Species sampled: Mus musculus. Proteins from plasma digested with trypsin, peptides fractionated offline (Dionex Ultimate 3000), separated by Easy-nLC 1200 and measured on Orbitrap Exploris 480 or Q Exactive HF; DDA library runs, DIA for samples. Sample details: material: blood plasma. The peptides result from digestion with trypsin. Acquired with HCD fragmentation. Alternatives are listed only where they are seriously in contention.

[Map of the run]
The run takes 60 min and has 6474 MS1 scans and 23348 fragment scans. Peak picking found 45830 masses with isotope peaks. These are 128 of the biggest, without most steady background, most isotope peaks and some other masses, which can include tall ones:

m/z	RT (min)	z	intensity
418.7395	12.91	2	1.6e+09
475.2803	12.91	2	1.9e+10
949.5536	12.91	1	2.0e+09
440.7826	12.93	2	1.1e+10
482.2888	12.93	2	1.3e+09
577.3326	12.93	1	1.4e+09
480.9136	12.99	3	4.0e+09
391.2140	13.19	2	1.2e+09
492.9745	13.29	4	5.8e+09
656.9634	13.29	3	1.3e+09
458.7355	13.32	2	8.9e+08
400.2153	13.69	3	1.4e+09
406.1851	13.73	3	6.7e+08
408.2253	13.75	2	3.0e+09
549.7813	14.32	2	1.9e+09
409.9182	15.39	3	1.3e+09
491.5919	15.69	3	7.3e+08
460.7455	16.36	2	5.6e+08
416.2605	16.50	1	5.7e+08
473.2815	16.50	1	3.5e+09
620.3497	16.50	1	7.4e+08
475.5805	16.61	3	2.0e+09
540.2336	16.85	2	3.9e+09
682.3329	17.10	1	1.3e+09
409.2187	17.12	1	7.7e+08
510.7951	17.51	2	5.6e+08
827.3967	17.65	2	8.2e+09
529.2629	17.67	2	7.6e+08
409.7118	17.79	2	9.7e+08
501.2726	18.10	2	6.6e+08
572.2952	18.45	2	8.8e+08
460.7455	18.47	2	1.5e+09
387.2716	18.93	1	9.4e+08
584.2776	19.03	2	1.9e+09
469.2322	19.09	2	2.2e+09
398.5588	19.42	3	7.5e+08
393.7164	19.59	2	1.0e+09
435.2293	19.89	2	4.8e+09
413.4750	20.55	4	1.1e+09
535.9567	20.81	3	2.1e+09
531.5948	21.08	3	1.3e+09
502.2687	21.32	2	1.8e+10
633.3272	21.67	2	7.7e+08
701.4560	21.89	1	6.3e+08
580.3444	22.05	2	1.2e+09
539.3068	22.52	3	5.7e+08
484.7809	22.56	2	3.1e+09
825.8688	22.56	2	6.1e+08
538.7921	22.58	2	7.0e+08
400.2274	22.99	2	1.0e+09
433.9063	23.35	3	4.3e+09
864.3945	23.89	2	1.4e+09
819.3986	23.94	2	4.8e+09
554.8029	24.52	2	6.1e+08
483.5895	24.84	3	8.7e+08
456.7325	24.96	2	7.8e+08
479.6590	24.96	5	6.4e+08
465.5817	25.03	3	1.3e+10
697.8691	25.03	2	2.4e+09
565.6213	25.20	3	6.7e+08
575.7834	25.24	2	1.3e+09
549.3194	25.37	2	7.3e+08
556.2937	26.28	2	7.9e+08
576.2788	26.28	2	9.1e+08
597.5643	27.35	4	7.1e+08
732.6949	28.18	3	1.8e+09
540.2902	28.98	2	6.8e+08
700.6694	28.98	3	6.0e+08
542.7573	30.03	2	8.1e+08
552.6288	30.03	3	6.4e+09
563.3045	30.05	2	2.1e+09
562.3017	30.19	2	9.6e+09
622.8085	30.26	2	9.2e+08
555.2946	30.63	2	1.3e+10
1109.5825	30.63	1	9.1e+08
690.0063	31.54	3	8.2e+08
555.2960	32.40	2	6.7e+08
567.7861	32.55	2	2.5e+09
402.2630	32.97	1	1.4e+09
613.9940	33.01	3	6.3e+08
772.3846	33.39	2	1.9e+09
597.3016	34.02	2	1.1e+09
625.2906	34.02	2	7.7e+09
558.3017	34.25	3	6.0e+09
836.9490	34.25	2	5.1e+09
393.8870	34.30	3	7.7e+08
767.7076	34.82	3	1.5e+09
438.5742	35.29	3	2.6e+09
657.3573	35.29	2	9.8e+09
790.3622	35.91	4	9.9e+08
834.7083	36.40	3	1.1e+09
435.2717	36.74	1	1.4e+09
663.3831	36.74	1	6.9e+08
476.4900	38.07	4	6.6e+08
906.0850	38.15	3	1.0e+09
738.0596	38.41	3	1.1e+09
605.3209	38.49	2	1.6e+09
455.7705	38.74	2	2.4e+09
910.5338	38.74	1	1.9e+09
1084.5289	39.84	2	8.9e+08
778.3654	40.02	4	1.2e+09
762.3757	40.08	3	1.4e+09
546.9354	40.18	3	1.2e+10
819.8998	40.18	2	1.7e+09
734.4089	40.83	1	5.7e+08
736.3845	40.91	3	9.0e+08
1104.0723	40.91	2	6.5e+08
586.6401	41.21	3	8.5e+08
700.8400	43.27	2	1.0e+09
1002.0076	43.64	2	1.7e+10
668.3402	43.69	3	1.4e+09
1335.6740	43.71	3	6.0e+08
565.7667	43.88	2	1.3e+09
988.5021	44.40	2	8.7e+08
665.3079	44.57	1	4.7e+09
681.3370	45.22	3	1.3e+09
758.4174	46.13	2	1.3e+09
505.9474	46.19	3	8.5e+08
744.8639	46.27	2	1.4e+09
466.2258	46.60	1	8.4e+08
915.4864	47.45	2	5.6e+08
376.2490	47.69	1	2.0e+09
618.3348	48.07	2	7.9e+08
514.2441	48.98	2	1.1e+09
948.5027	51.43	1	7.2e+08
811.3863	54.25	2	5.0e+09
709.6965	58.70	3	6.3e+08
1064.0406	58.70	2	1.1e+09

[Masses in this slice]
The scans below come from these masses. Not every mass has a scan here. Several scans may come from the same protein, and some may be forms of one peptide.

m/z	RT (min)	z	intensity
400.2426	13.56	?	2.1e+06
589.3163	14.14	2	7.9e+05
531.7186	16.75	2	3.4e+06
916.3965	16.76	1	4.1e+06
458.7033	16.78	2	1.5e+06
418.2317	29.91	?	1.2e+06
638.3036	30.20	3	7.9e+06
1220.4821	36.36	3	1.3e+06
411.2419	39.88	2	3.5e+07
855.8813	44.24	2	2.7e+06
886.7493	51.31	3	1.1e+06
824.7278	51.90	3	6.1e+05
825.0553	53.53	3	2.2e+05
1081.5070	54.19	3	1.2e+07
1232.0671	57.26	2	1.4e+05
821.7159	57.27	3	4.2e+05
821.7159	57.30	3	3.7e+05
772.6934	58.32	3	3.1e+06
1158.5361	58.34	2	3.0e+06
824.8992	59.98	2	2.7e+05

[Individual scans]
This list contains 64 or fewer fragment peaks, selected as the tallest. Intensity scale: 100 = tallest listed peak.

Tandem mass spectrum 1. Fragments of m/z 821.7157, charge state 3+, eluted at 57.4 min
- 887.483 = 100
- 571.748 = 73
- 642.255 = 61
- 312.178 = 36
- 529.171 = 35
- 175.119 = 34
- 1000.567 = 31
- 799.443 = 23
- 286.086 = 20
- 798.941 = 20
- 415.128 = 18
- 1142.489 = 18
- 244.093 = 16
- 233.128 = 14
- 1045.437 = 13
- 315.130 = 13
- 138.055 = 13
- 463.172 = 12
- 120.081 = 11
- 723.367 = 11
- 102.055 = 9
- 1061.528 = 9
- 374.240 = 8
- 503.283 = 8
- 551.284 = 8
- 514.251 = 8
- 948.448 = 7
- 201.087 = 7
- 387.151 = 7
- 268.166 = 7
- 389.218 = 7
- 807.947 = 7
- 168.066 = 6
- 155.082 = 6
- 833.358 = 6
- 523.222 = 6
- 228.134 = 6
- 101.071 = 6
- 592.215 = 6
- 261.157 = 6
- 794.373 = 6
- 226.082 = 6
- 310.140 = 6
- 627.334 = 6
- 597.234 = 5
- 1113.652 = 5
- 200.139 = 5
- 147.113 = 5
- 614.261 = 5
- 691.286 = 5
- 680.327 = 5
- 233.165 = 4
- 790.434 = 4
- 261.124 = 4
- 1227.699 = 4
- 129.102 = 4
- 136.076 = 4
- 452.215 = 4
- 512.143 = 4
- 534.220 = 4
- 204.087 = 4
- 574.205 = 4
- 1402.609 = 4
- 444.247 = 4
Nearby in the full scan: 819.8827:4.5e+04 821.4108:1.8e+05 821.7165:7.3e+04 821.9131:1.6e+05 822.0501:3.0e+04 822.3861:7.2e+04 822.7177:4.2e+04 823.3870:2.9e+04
What it could be:
1. LFQEEFPGIPYPPDAAVEC[Trioxidation]HR (confidence 90%)
Fragment assignments:
m/z 571.75: y10^2
m/z 312.18: y2
m/z 175.12: y1
m/z 1142.49: y10
m/z 1045.44: y9
m/z 463.17: y3
m/z 120.08: imm(F)
m/z 102.06: imm(E)
m/z 1061.53: b9
m/z 551.28: int. PPDAAV
m/z 948.45: b8
m/z 387.15: int. QEE
m/z 268.17: int. PGI
m/z 389.22: b3
m/z 833.36: y7
m/z 523.22: y9^2
m/z 101.07: imm(Q)
m/z 592.22: y4
m/z 261.16: b2
m/z 794.37: b6
m/z 310.14: int. PPD
m/z 691.29: y5
m/z 233.17: a2
m/z 136.08: imm(Y)
m/z 452.22: int. PPDAA
m/z 534.22: int. FQEE
m/z 574.21: y4-18
m/z 1402.61: y12

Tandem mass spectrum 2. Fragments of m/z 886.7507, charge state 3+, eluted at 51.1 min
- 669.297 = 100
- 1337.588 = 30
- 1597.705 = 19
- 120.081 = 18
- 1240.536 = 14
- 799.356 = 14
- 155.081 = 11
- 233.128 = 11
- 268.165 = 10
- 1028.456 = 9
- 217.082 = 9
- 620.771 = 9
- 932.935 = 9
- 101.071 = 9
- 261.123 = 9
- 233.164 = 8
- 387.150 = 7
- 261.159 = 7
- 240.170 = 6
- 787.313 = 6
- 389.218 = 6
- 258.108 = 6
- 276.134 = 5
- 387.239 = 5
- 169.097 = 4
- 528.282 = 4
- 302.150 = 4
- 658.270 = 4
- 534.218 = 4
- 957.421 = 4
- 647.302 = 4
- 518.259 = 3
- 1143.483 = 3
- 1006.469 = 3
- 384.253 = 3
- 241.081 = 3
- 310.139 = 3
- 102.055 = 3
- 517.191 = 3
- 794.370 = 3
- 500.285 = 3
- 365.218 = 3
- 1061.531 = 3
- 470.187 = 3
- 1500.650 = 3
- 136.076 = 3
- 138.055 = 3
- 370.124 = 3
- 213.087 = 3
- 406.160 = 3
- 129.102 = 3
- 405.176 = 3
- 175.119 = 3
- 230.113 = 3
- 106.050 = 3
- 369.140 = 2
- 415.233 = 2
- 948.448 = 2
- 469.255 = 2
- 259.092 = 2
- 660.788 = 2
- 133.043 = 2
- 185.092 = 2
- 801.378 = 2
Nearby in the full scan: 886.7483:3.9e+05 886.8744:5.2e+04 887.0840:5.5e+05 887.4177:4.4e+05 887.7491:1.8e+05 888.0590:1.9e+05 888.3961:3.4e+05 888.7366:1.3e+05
Relative to scan 1, this peptide measures about 195.11 Da heavier. The peaks in common include scan 1's b2, b3, b6, b8 and b9. Shifted by that mass, divided by the ion's charge: that scan's y3 to 658.27 (y5 here), y4 to 787.31 (y6 here), y7 to 1028.46 (y9 here), y9 to 1240.54 (y11 here), y9^2 to 620.77 (y11^2 here).
What it could be:
1. LFQEEFPGIPYPPDAAVEC[Carbamidomethyl]HRGE (confidence 99%)
Fragment assignments:
m/z 669.30: y12^2
m/z 1337.59: y12
m/z 1597.71: y14
m/z 120.08: imm(F)
m/z 1240.54: y11
m/z 799.36: y14^2
m/z 155.08: int. PG
m/z 233.13: int. PY-28
m/z 268.17: int. PGI
m/z 1028.46: y9
m/z 620.77: y11^2
m/z 932.94: y17^2
m/z 101.07: imm(Q)
m/z 261.12: int. PY
m/z 233.16: a2
m/z 387.15: int. QEE
m/z 261.16: b2
m/z 787.31: y6
m/z 389.22: b3
m/z 258.11: int. QE
m/z 276.13: int. FQ
m/z 528.28: int. PGIPY
m/z 302.15: int. FPG
m/z 658.27: y5
m/z 534.22: int. FQEE
m/z 957.42: y8
m/z 647.30: b5
m/z 518.26: b4
m/z 1143.48: y10
m/z 1006.47: y18^2
m/z 241.08: int. EE-18
m/z 310.14: int. PPD
m/z 102.06: imm(E)
m/z 794.37: b6
m/z 365.22: int. PGIP
m/z 1061.53: b9
m/z 1500.65: y13
m/z 136.08: imm(Y)
m/z 213.09: int. PD
m/z 406.16: int. EEF
m/z 405.18: int. FQE
m/z 230.11: int. QE-28
m/z 369.14: int. QEE-18
m/z 415.23: int. FPGI
m/z 948.45: b8
m/z 259.09: int. EE
m/z 660.79: y12-17^2
m/z 133.04: imm(C(cam))
m/z 185.09: int. PD-28

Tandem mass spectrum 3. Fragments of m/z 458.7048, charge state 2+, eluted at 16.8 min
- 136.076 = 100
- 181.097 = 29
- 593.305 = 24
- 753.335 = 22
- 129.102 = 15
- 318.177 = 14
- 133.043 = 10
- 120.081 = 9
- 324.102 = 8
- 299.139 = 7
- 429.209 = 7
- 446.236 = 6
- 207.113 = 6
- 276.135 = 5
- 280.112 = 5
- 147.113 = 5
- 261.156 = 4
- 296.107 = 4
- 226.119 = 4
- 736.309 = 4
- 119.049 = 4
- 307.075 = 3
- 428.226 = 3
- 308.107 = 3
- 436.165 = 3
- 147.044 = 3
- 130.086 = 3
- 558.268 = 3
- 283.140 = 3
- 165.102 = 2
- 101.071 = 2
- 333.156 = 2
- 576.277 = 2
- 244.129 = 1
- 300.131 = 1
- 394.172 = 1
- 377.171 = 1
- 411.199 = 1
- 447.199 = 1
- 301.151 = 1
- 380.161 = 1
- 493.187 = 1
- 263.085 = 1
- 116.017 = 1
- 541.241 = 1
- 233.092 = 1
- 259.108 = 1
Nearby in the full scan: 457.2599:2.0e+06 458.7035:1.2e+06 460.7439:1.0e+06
What it could be:
1. YC[Carbamidomethyl]FQGNK (confidence 99%)
Fragment assignments:
m/z 136.08: imm(Y)
m/z 593.31: y5
m/z 753.34: y6
m/z 129.10: y1-18
m/z 318.18: y3
m/z 133.04: imm(C(cam))
m/z 120.08: imm(F)
m/z 324.10: b2
m/z 429.21: y4-17
m/z 446.24: y4
m/z 276.14: int. FQ
m/z 280.11: int. C[Carbamidomethyl]F-28
m/z 147.11: y1
m/z 261.16: y2
m/z 296.11: a2
m/z 736.31: y6-17
m/z 428.23: y4-18
m/z 308.11: int. C[Carbamidomethyl]F
m/z 436.17: int. C[Carbamidomethyl]FQ
m/z 130.09: y1-17
m/z 101.07: imm(Q)
m/z 333.16: int. FQG
m/z 576.28: y5-17
m/z 244.13: y2-17
m/z 300.13: int. QGN
m/z 377.17: y6^2
m/z 447.20: int. FQGN
m/z 301.15: y3-17
m/z 493.19: int. C[Carbamidomethyl]FQG

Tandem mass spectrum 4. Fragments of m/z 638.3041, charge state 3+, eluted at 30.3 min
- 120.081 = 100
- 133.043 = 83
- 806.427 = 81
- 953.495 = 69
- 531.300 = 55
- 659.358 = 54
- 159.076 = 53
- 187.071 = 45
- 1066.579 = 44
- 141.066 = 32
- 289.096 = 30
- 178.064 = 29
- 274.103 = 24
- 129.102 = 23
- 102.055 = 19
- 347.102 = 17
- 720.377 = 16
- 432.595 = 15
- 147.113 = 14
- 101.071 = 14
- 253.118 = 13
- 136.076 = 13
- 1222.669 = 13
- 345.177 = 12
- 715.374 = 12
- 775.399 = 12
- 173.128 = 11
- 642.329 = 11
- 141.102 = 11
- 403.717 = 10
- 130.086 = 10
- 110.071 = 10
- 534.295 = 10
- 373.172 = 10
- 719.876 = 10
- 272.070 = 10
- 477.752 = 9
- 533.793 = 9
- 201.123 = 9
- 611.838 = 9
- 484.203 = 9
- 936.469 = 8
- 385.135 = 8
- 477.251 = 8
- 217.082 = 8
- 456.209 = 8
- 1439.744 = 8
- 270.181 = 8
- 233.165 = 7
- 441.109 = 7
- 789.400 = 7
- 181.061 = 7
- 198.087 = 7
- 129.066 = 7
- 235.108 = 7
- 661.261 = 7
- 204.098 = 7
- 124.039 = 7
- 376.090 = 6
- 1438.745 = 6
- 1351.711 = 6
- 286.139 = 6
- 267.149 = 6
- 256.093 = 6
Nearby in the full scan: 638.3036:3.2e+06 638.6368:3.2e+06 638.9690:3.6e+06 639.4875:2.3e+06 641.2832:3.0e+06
What it could be: no peptide assigned

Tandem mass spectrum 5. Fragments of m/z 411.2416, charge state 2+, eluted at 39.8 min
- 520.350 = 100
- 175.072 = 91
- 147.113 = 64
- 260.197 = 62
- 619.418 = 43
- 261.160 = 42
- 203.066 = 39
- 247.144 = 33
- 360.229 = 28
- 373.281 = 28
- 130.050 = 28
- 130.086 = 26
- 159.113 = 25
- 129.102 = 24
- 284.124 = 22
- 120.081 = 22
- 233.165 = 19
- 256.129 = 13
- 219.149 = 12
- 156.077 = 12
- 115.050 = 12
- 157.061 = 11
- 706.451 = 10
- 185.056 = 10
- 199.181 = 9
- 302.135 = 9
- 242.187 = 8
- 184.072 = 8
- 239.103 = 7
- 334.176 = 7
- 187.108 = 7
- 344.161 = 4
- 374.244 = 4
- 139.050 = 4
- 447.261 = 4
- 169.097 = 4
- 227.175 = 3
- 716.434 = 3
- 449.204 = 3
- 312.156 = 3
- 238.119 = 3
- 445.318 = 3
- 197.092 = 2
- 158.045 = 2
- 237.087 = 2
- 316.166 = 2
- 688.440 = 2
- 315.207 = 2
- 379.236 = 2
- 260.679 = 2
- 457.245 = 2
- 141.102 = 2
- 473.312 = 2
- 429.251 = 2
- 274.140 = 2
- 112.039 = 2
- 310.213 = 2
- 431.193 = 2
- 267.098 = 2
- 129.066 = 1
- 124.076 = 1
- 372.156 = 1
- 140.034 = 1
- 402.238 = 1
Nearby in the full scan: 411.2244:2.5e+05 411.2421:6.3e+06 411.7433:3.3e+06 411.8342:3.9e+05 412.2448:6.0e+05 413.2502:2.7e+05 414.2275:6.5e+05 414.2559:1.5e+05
What it could be:
1. DSVFLIK (confidence 99%)
Fragment assignments:
m/z 520.35: y4
m/z 175.07: a2
m/z 147.11: y1
m/z 260.20: y2
m/z 619.42: y5
m/z 261.16: int. FL
m/z 203.07: b2
m/z 247.14: int. VF
m/z 360.23: int. VFL
m/z 373.28: y3
m/z 130.09: y1-17
m/z 159.11: int. SV-28
m/z 129.10: y1-18
m/z 284.12: b3-18
m/z 120.08: imm(F)
m/z 233.17: int. FL-28
m/z 219.15: int. VF-28
m/z 706.45: y6
m/z 185.06: b2-18
m/z 199.18: int. LI-28
m/z 302.14: b3
m/z 242.19: y2-18
m/z 334.18: int. SVF
m/z 187.11: int. SV
m/z 374.24: int. FLI
m/z 447.26: int. SVFL
m/z 169.10: int. SV-18
m/z 227.18: int. LI
m/z 449.20: b4
m/z 316.17: int. SVF-18
m/z 688.44: y6-18
m/z 260.68: y4^2
m/z 473.31: int. VFLI
m/z 274.14: a3
m/z 310.21: y5^2
m/z 431.19: b4-18
m/z 402.24: parent-18^2

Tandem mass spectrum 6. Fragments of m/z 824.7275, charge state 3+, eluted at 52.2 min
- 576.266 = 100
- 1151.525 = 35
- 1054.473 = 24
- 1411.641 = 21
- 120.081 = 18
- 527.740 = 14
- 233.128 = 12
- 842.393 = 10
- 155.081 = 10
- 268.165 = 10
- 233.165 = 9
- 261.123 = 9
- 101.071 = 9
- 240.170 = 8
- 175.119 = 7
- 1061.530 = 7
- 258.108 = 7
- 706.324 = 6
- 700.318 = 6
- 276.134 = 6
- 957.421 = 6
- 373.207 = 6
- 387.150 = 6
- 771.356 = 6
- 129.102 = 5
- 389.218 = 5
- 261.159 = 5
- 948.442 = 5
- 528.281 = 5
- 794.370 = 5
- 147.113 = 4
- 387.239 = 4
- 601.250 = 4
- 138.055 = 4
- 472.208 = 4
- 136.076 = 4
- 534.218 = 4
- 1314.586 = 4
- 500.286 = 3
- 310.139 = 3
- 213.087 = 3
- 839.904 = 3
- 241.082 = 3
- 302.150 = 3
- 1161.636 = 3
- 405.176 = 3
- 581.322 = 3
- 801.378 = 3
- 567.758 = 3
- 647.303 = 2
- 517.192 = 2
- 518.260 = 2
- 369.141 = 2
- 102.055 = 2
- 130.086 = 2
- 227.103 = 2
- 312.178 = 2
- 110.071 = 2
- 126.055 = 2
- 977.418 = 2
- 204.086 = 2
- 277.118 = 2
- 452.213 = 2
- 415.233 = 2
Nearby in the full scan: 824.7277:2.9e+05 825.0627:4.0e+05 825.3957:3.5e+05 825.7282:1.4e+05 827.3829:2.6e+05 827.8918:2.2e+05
Relative to scan 1, this peptide measures about 9.04 Da heavier. Shared peaks include that scan's b2, b3, b6, b8, b9, y1 and y2. Moved by the same mass: that scan's y3 to 472.21, y4 to 601.25, y5 to 700.32, y7 to 842.39, y9 to 1054.47.
What it could be:
1. LFQEEFPGIPYPPDAAVEC[Carbamidomethyl]HR (confidence 99%)
Fragment assignments:
m/z 576.27: y10^2
m/z 1151.53: y10
m/z 1054.47: y9
m/z 1411.64: y12
m/z 120.08: imm(F)
m/z 527.74: y9^2
m/z 233.13: int. PY-28
m/z 842.39: y7
m/z 155.08: int. PG
m/z 268.17: int. PGI
m/z 233.17: a2
m/z 261.12: int. PY
m/z 101.07: imm(Q)
m/z 175.12: y1
m/z 1061.53: b9
m/z 258.11: int. QE
m/z 706.32: y12^2
m/z 700.32: y5
m/z 276.13: int. FQ
m/z 957.42: y8
m/z 387.15: int. QEE
m/z 771.36: y6
m/z 389.22: b3
m/z 261.16: b2
m/z 948.44: b8
m/z 528.28: int. PGIPY
m/z 794.37: b6
m/z 601.25: y4
m/z 472.21: y3
m/z 136.08: imm(Y)
m/z 534.22: int. FQEE
m/z 1314.59: y11
m/z 310.14: int. PPD
m/z 213.09: int. PD
m/z 839.90: y15^2
m/z 302.15: int. FPG
m/z 405.18: int. FQE
m/z 567.76: y10-17^2
m/z 647.30: b5
m/z 518.26: b4
m/z 369.14: int. QEE-18
m/z 102.06: imm(E)
m/z 312.18: y2
m/z 110.07: imm(H)
m/z 277.12: int. EF
m/z 452.21: int. PPDAA
m/z 415.23: int. FPGI

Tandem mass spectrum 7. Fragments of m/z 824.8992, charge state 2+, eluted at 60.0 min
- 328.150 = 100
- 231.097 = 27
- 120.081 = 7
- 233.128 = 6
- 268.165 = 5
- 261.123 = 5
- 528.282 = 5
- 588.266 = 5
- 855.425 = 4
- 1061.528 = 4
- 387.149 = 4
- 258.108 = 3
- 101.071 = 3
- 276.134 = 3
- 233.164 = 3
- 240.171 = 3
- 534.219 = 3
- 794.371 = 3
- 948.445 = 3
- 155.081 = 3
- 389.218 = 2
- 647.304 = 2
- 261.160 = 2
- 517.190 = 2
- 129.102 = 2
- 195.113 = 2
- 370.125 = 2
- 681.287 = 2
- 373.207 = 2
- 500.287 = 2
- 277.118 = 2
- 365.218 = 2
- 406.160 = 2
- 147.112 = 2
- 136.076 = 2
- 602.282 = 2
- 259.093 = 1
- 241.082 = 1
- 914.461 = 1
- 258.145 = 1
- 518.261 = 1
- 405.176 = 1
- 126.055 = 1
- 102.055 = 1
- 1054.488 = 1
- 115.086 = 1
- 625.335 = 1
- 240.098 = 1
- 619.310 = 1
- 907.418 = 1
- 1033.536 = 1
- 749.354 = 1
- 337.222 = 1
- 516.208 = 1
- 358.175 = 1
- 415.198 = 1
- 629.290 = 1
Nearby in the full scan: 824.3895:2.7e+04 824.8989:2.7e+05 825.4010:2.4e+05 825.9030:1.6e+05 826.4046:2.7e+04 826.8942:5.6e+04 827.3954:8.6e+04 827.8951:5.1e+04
Relative to scan 6, the neutral mass is about 823.38 Da lighter. The peaks in common include that scan's b2, b3, b4, b5, b6, b8 and b9. Moved by the same mass: scan 6's y9 to 231.10 (y2 here), y10 to 328.15 (y3 here), y12 to 588.27 (y5 here).
What it could be:
1. LFQEEFPGIPYPPD (confidence 99%)
Fragment assignments:
m/z 328.15: y3
m/z 231.10: y2
m/z 120.08: imm(F)
m/z 233.13: int. PY-28
m/z 268.17: int. PGI
m/z 261.12: int. PY
m/z 528.28: int. PGIPY
m/z 588.27: y5
m/z 855.43: y8
m/z 1061.53: b9
m/z 387.15: int. QEE
m/z 258.11: int. QE
m/z 101.07: imm(Q)
m/z 276.13: int. FQ
m/z 233.16: a2
m/z 534.22: int. FQEE
m/z 794.37: b6
m/z 948.45: b8
m/z 155.08: int. PG
m/z 389.22: b3
m/z 647.30: b5
m/z 261.16: b2
m/z 195.11: int. PP
m/z 277.12: int. EF
m/z 365.22: int. PGIP
m/z 406.16: int. EEF
m/z 136.08: imm(Y)
m/z 259.09: int. EE
m/z 241.08: int. EE-18
m/z 518.26: b4
m/z 405.18: int. FQE
m/z 102.06: imm(E)
m/z 625.34: int. PGIPYP
m/z 240.10: int. QE-18
m/z 619.31: a5
m/z 1033.54: a9
m/z 358.18: int. PYP
m/z 629.29: b5-18

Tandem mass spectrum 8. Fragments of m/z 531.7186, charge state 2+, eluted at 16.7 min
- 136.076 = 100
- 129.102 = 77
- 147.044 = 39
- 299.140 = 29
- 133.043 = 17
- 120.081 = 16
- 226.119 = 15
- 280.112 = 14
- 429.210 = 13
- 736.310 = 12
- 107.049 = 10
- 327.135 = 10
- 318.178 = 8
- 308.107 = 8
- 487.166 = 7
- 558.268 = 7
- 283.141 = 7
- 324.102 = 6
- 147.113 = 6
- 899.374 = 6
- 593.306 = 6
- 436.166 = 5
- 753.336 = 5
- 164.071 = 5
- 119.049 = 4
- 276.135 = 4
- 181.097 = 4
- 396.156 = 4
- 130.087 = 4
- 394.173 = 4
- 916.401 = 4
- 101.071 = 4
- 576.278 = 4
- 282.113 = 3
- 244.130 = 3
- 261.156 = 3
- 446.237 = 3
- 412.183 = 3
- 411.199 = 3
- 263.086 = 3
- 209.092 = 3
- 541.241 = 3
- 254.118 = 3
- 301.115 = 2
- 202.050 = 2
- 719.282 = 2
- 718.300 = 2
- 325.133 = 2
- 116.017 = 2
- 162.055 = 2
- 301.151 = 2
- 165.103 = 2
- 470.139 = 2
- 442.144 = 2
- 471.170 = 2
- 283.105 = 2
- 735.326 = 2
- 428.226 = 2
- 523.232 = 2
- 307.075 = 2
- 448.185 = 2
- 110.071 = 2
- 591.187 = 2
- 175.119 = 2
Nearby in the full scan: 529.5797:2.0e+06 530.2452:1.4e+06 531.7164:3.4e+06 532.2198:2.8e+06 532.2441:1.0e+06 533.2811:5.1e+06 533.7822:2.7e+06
What it could be: none found

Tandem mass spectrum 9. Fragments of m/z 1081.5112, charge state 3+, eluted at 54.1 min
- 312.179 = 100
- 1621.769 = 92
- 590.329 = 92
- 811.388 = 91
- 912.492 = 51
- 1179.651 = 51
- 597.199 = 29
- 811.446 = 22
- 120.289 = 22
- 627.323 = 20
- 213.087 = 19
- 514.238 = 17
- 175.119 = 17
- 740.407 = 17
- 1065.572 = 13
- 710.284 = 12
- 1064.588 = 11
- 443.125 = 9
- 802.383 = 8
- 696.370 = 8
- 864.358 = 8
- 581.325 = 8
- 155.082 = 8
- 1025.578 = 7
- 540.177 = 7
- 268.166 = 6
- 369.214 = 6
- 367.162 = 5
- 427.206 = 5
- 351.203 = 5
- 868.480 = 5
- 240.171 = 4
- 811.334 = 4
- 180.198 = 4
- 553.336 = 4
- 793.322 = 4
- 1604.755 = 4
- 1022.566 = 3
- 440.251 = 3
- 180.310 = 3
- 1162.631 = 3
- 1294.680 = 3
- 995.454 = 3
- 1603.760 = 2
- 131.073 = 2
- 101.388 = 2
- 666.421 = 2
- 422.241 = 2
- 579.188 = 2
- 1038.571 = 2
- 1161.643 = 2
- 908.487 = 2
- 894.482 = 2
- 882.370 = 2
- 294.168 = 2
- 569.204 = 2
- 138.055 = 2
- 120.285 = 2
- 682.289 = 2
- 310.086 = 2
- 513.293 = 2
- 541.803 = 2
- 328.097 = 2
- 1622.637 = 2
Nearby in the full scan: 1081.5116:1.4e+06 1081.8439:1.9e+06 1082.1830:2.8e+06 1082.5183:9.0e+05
What it could be:
1. NGTAHGNSTHPM[Oxidation]HSRC[Carbamidomethyl]SPDPGLTALLSDHR with an M+3 precursor (confidence 45%)
2. N[Deamidated]GTAHGNSTHPM[Oxidation]HSRC[Carbamidomethyl]SPDPGLTALLSDHR with an M+2 precursor (confidence 25%)
A deamidated peptide is hard to tell from a heavier isotope of the unmodified one.
Fragment assignments for the first candidate:
m/z 312.18: y2
m/z 1621.77: y15-17
m/z 590.33: y11^2
m/z 811.39: y15-17^2
m/z 912.49: y8
m/z 1179.65: y11
m/z 811.45: y7
m/z 627.32: y5
m/z 213.09: int. PD
m/z 514.24: y4
m/z 175.12: y1
m/z 740.41: y6
m/z 1065.57: y10-17
m/z 1064.59: y10-18
m/z 696.37: y13^2
m/z 581.33: y11-18^2
m/z 155.08: int. PG
m/z 1025.58: y9
m/z 268.17: int. PGL
m/z 369.21: int. PGLT
m/z 367.16: int. PDPG
m/z 427.21: y3
m/z 553.34: int. PGLTAL
m/z 440.25: int. PGLTA
m/z 1162.63: y11-17
m/z 1294.68: y12
m/z 1161.64: y11-18
m/z 894.48: y8-18
m/z 294.17: y2-18
m/z 513.29: y9^2
m/z 541.80: y10^2

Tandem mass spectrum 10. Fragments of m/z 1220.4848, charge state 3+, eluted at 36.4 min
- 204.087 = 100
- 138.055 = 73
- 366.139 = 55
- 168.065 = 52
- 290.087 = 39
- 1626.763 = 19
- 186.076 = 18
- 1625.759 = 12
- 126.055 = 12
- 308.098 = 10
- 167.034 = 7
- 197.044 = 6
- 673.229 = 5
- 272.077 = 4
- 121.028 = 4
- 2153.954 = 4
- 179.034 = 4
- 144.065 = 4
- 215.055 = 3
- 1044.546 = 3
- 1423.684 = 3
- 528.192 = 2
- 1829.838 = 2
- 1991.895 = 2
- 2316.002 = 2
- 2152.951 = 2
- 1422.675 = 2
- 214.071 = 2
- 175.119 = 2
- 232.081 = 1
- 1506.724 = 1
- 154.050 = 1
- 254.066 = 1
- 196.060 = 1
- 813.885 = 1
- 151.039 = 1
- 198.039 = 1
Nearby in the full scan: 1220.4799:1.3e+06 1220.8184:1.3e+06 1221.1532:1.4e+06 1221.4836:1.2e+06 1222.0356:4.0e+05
What it could be: no reliable match

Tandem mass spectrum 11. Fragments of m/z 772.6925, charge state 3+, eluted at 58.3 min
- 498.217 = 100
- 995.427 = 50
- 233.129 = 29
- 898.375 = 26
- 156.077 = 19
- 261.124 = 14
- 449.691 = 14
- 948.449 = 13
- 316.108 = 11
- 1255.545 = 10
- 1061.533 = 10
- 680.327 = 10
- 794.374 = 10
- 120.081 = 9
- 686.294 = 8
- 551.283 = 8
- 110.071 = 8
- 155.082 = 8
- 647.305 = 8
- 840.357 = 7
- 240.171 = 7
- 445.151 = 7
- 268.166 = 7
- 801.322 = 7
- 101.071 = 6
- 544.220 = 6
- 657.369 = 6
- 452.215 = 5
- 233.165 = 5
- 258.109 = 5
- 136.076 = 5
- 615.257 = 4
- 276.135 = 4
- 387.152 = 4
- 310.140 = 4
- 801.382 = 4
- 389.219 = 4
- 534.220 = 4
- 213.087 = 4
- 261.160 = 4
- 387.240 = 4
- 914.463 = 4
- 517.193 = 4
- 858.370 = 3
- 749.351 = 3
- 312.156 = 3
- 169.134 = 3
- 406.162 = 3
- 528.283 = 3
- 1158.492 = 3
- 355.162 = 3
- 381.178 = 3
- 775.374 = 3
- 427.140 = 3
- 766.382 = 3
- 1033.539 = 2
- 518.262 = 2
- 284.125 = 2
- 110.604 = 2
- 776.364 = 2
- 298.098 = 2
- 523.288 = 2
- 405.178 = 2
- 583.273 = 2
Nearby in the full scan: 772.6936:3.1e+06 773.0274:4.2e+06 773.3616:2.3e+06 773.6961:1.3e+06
Against scan 6, this peptide measures about 156.10 Da lighter. The peaks in common include scan 6's b2, b3, b4, b5, b6, b8 and b9. Moved by the same mass: that scan's y2 to 156.08 (y1 here), y3 to 316.11 (y2 here), y4 to 445.15 (y3 here), y5 to 544.22 (y4 here), y6 to 615.26 (y5 here).
What it could be:
1. LFQEEFPGIPYPPDAAVEC[Carbamidomethyl]H (confidence 99%)
Fragment assignments:
m/z 498.22: y9^2
m/z 995.43: y9
m/z 233.13: int. PY-28
m/z 898.38: y8
m/z 156.08: y1
m/z 261.12: int. PY
m/z 449.69: y8^2
m/z 948.45: b8
m/z 316.11: y2
m/z 1255.55: y11
m/z 1061.53: b9
m/z 794.37: b6
m/z 120.08: imm(F)
m/z 686.29: y6
m/z 551.28: int. PPDAAV
m/z 110.07: imm(H)
m/z 155.08: int. PG
m/z 647.31: b5
m/z 445.15: y3
m/z 268.17: int. PGI
m/z 801.32: y7
m/z 101.07: imm(Q)
m/z 544.22: y4
m/z 452.22: int. PPDAA
m/z 233.17: a2
m/z 258.11: int. QE
m/z 136.08: imm(Y)
m/z 615.26: y5
m/z 276.14: int. FQ
m/z 387.15: int. QEE
m/z 310.14: int. PPD
m/z 389.22: b3
m/z 534.22: int. FQEE
m/z 213.09: int. PD
m/z 261.16: b2
m/z 406.16: int. EEF
m/z 528.28: int. PGIPY
m/z 1158.49: y10
m/z 355.16: int. PDAA
m/z 381.18: int. PPDA
m/z 427.14: y3-18
m/z 766.38: a6
m/z 1033.54: a9
m/z 518.26: b4
m/z 284.13: int. PDA
m/z 776.36: b6-18
m/z 298.10: y2-18
m/z 405.18: int. FQE
m/z 583.27: int. PDAAVE

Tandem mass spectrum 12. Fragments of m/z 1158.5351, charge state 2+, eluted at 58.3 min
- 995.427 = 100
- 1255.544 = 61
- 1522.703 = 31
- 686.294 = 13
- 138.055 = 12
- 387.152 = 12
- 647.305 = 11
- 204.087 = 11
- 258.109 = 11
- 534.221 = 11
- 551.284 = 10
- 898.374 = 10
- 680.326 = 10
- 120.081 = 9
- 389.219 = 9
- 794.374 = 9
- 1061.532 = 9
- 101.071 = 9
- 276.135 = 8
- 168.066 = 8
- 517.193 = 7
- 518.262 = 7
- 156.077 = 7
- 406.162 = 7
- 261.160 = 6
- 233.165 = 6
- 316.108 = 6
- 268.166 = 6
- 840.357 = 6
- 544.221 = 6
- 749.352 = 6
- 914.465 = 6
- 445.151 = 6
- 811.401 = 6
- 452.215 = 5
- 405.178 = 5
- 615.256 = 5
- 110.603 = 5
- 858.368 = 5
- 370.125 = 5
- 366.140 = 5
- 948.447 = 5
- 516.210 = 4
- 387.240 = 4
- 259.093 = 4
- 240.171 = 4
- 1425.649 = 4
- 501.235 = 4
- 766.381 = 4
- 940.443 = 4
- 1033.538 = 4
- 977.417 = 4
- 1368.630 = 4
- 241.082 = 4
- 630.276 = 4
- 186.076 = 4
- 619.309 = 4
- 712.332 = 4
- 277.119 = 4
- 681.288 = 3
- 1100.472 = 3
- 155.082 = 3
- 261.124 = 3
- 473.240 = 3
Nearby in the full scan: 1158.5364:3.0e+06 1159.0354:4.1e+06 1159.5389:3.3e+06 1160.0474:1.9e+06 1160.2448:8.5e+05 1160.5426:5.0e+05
Same neutral mass as scan 11, at another charge and at about the same time. The peaks in common include scan 11's y2, y3, y4, y5, y6, y8, y9 and y11.
What it could be:
1. LFQEEFPGIPYPPDAAVEC[Carbamidomethyl]H (confidence 99%)
Fragment assignments:
m/z 995.43: y9
m/z 1255.54: y11
m/z 1522.70: y14
m/z 686.29: y6
m/z 387.15: int. QEE
m/z 647.31: b5
m/z 258.11: int. QE
m/z 534.22: int. FQEE
m/z 551.28: int. PPDAAV
m/z 898.37: y8
m/z 120.08: imm(F)
m/z 389.22: b3
m/z 794.37: b6
m/z 1061.53: b9
m/z 101.07: imm(Q)
m/z 276.14: int. FQ
m/z 518.26: b4
m/z 156.08: y1
m/z 406.16: int. EEF
m/z 261.16: b2
m/z 233.17: a2
m/z 316.11: y2
m/z 268.17: int. PGI
m/z 544.22: y4
m/z 445.15: y3
m/z 452.22: int. PPDAA
m/z 405.18: int. FQE
m/z 615.26: y5
m/z 948.45: b8
m/z 259.09: int. EE
m/z 1425.65: y13
m/z 501.24: b4-17
m/z 766.38: a6
m/z 1033.54: a9
m/z 977.42: y9-18
m/z 1368.63: y12
m/z 241.08: int. EE-18
m/z 630.28: b5-17
m/z 619.31: a5
m/z 277.12: int. EF
m/z 155.08: int. PG
m/z 261.12: int. PY

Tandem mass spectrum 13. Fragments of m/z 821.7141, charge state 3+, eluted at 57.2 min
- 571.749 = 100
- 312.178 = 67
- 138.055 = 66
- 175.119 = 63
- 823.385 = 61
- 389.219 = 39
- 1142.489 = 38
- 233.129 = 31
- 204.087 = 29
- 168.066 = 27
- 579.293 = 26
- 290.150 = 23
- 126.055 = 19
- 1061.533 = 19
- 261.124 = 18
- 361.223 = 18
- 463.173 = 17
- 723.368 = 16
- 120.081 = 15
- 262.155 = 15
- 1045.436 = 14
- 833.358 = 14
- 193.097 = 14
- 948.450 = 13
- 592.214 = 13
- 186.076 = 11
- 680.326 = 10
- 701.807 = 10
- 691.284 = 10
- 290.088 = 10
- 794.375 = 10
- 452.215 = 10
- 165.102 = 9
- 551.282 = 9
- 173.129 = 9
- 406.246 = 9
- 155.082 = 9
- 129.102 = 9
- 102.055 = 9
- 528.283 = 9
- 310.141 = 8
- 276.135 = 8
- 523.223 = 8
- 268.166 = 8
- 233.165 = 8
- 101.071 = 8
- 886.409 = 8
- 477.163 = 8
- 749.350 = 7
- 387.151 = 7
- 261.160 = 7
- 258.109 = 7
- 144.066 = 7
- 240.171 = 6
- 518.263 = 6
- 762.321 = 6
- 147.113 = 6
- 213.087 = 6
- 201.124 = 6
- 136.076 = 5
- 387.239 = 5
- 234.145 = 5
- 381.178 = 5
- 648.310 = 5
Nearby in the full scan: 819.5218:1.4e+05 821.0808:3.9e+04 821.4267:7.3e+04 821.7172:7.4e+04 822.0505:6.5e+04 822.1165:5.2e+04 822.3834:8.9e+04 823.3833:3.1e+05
The same precursor as scan 1 and at about the same time. Shared peaks include scan 1's y3, y4, y5, y7, y9, y9^2, y10 and y10^2.
What it could be:
1. LFQEEFPGIPYPPDAAVEC[Trioxidation]HR (confidence 90%)
Fragment assignments:
m/z 571.75: y10^2
m/z 312.18: y2
m/z 175.12: y1
m/z 389.22: b3
m/z 1142.49: y10
m/z 233.13: int. PY-28
m/z 1061.53: b9
m/z 261.12: int. PY
m/z 361.22: a3
m/z 463.17: y3
m/z 120.08: imm(F)
m/z 1045.44: y9
m/z 833.36: y7
m/z 948.45: b8
m/z 592.21: y4
m/z 701.81: y12^2
m/z 691.28: y5
m/z 794.38: b6
m/z 452.22: int. PPDAA
m/z 551.28: int. PPDAAV
m/z 155.08: int. PG
m/z 102.06: imm(E)
m/z 528.28: int. PGIPY
m/z 310.14: int. PPD
m/z 276.14: int. FQ
m/z 523.22: y9^2
m/z 268.17: int. PGI
m/z 233.17: a2
m/z 101.07: imm(Q)
m/z 749.35: y13-18^2
m/z 387.15: int. QEE
m/z 261.16: b2
m/z 258.11: int. QE
m/z 518.26: b4
m/z 762.32: y6
m/z 213.09: int. PD
m/z 136.08: imm(Y)
m/z 381.18: int. PPDA

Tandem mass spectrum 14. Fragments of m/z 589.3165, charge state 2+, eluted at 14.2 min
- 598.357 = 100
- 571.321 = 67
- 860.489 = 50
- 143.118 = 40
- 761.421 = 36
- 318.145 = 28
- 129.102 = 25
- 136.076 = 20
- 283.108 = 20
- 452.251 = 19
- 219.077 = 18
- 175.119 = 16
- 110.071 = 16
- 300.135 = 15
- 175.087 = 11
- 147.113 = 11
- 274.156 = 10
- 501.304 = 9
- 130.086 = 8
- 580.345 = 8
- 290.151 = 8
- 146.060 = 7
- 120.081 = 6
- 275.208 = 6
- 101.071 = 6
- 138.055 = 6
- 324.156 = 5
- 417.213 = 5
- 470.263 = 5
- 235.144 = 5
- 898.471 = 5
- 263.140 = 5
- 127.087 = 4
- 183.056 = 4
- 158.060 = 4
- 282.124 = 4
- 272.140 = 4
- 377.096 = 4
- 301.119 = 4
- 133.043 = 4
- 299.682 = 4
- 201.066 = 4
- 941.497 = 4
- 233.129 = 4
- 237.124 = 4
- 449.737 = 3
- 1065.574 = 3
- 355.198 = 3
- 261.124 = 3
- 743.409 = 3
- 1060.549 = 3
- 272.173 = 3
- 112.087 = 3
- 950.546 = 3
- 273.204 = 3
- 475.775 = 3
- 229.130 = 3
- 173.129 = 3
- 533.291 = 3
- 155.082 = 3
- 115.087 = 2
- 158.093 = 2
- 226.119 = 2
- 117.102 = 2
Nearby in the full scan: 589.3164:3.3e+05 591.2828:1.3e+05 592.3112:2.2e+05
What it could be:
1. VW[Dioxidation]VYPPEKK (confidence 90%)
Fragment assignments:
m/z 598.36: y5
m/z 860.49: y7
m/z 761.42: y6
m/z 318.15: b2
m/z 129.10: y1-18
m/z 136.08: imm(Y)
m/z 452.25: int. PPEK
m/z 300.14: b2-18
m/z 147.11: y1
m/z 501.30: y4
m/z 130.09: y1-17
m/z 580.35: y5-18
m/z 290.15: a2
m/z 275.21: y2
m/z 324.16: int. PPE
m/z 417.21: b3
m/z 235.14: int. VY-28
m/z 263.14: int. VY
m/z 299.68: y5^2
m/z 233.13: int. YP-28
m/z 355.20: int. PEK
m/z 261.12: int. YP
m/z 743.41: y6-18
m/z 1060.55: y8-18

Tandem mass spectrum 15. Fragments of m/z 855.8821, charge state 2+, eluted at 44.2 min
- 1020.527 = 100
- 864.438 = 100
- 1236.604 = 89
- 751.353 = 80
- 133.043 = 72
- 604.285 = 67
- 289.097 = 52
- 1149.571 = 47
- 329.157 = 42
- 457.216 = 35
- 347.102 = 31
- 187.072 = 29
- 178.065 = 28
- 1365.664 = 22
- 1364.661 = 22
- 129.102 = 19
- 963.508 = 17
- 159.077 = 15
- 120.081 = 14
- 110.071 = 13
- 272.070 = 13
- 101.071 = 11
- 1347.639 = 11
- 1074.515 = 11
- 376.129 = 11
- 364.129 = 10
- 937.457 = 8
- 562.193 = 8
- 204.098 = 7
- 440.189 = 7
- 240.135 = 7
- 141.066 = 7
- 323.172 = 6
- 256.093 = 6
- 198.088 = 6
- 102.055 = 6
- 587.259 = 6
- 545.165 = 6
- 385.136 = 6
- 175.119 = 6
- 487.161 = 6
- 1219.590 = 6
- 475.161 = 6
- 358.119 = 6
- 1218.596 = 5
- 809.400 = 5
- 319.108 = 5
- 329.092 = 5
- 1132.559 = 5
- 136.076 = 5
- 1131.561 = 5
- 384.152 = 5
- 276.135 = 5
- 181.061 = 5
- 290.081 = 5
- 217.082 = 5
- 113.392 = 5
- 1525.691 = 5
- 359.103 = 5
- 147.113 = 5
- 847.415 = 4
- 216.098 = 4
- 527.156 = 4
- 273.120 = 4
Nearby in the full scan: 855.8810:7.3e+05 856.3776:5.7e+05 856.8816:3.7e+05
What it could be:
1. GEC[Carbamidomethyl]QSEGVLFFQGN[Ammonia-loss]R (confidence 70%)
Fragment assignments:
m/z 1020.53: y9
m/z 864.44: y7
m/z 1236.60: y11
m/z 751.35: y6
m/z 133.04: imm(C(cam))
m/z 604.29: y5
m/z 289.10: int. C[Carbamidomethyl]Q
m/z 1149.57: y10
m/z 329.16: y3
m/z 457.22: y4
m/z 347.10: b3
m/z 187.07: b2
m/z 1365.66: y12+i
m/z 1364.66: y12
m/z 963.51: y8
m/z 159.08: a2
m/z 120.08: imm(F)
m/z 272.07: int. EC[Carbamidomethyl]-18
m/z 101.07: imm(Q)
m/z 1347.64: y12-17
m/z 376.13: int. C[Carbamidomethyl]QS
m/z 562.19: b5
m/z 440.19: y4-17
m/z 198.09: int. QS-18
m/z 102.06: imm(E)
m/z 587.26: y5-17
m/z 545.17: b5-17
m/z 175.12: y1
m/z 1219.59: y11-18+i
m/z 475.16: b4
m/z 358.12: int. C[Carbamidomethyl]QS-18
m/z 1218.60: y11-18
m/z 319.11: a3
m/z 329.09: b3-18
m/z 1132.56: y10-18+i
m/z 1131.56: y10-18
m/z 276.14: int. FQ
m/z 290.08: int. EC[Carbamidomethyl]
m/z 217.08: int. SE
m/z 847.42: y7-17
m/z 216.10: int. QS

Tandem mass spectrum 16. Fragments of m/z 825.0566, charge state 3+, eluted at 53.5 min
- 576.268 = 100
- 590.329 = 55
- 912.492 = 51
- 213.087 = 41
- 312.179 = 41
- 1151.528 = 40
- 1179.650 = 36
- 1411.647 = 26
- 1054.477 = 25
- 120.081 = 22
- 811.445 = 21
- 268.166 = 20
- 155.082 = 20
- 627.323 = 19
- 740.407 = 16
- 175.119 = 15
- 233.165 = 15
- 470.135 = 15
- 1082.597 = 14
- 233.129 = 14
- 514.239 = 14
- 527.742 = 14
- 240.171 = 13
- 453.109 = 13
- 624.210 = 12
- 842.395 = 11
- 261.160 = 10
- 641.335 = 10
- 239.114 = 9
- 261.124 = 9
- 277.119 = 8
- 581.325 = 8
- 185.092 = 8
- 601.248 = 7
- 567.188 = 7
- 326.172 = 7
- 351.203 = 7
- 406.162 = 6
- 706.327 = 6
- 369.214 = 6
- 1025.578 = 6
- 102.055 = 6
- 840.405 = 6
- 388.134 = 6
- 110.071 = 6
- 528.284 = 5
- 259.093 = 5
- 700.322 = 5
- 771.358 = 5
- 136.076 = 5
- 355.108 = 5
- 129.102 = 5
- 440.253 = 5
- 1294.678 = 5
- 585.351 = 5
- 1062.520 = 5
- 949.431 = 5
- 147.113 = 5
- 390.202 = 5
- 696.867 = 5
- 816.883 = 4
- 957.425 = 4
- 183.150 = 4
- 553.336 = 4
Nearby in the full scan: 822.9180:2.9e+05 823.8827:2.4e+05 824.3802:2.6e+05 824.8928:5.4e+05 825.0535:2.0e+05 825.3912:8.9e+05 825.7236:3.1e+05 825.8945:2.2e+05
Relative to scan 6, the neutral mass is about 0.99 Da heavier. The peaks in common include scan 6's y7, y8, y9, y9^2, y10, y10^2, y12 and y12^2. Shifted by that mass: that scan's b3 to 390.20, b8 to 949.43, b9 to 1062.52.
What it could be:
1. LFQ[Deamidated]EEFPGIPYPPDAAVEC[Carbamidomethyl]HR (confidence 95%)
Fragment assignments:
m/z 576.27: y10^2
m/z 213.09: int. PD
m/z 312.18: y2
m/z 1151.53: y10
m/z 1411.65: y12
m/z 1054.48: y9
m/z 120.08: imm(F)
m/z 268.17: int. PGI
m/z 155.08: int. PG
m/z 175.12: y1
m/z 233.17: a2
m/z 233.13: int. PY-28
m/z 527.74: y9^2
m/z 842.40: y7
m/z 261.16: b2
m/z 261.12: int. PY
m/z 277.12: int. FQ[Deamidated]
m/z 185.09: int. PD-28
m/z 601.25: y4
m/z 406.16: int. FQ[Deamidated]E
m/z 706.33: y12^2
m/z 102.06: imm(E)
m/z 388.13: int. Q[Deamidated]EE
m/z 110.07: imm(H)
m/z 528.28: int. PGIPY
m/z 259.09: int. Q[Deamidated]E
m/z 700.32: y5
m/z 771.36: y6
m/z 136.08: imm(Y)
m/z 1062.52: b9
m/z 949.43: b8
m/z 390.20: b3
m/z 957.43: y8

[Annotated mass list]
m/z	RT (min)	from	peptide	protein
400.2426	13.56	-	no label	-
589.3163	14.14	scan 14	VW[Dioxidation]VYPPEKK	Hpx
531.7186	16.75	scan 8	no label	-
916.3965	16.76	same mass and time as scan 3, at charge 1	YC[Carbamidomethyl]FQGNK	Hpx
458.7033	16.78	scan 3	YC[Carbamidomethyl]FQGNK	Hpx
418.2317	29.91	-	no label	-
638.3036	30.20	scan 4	no label	-
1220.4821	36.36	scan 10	no label	-
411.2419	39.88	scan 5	DSVFLIK	Hpx
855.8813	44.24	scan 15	GEC[Carbamidomethyl]QSEGVLFFQGN[Ammonia-loss]R (uncertain)	Hpx, if the peptide is right
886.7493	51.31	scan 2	LFQEEFPGIPYPPDAAVEC[Carbamidomethyl]HRGE	Hpx
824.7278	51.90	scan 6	LFQEEFPGIPYPPDAAVEC[Carbamidomethyl]HR	Hpx
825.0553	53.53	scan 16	LFQ[Deamidated]EEFPGIPYPPDAAVEC[Carbamidomethyl]HR	Hpx
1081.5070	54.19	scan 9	NGTAHGNSTHPM[Oxidation]HSRC[Carbamidomethyl]SPDPGLTALLSDHR with an M+3 precursor (only a guess)	Hpx, if the peptide is right
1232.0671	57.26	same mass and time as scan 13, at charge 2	LFQEEFPGIPYPPDAAVEC[Trioxidation]HR	Hpx
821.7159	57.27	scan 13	LFQEEFPGIPYPPDAAVEC[Trioxidation]HR	Hpx
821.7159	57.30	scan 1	LFQEEFPGIPYPPDAAVEC[Trioxidation]HR	Hpx
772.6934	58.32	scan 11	LFQEEFPGIPYPPDAAVEC[Carbamidomethyl]H	Hpx
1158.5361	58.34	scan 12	LFQEEFPGIPYPPDAAVEC[Carbamidomethyl]H	Hpx
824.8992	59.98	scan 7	LFQEEFPGIPYPPD	Hpx

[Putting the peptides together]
- Scans 1, 2, 3, 5, 6, 7, 11, 12, 13, 14 and 16: 7 peptides of Hemopexin (Hpx, Q91X72). These scans cover residues 105-111, 115-123, 130-152 and 198-204 of its 460 residues. Scans 9 and 15 may belong here too.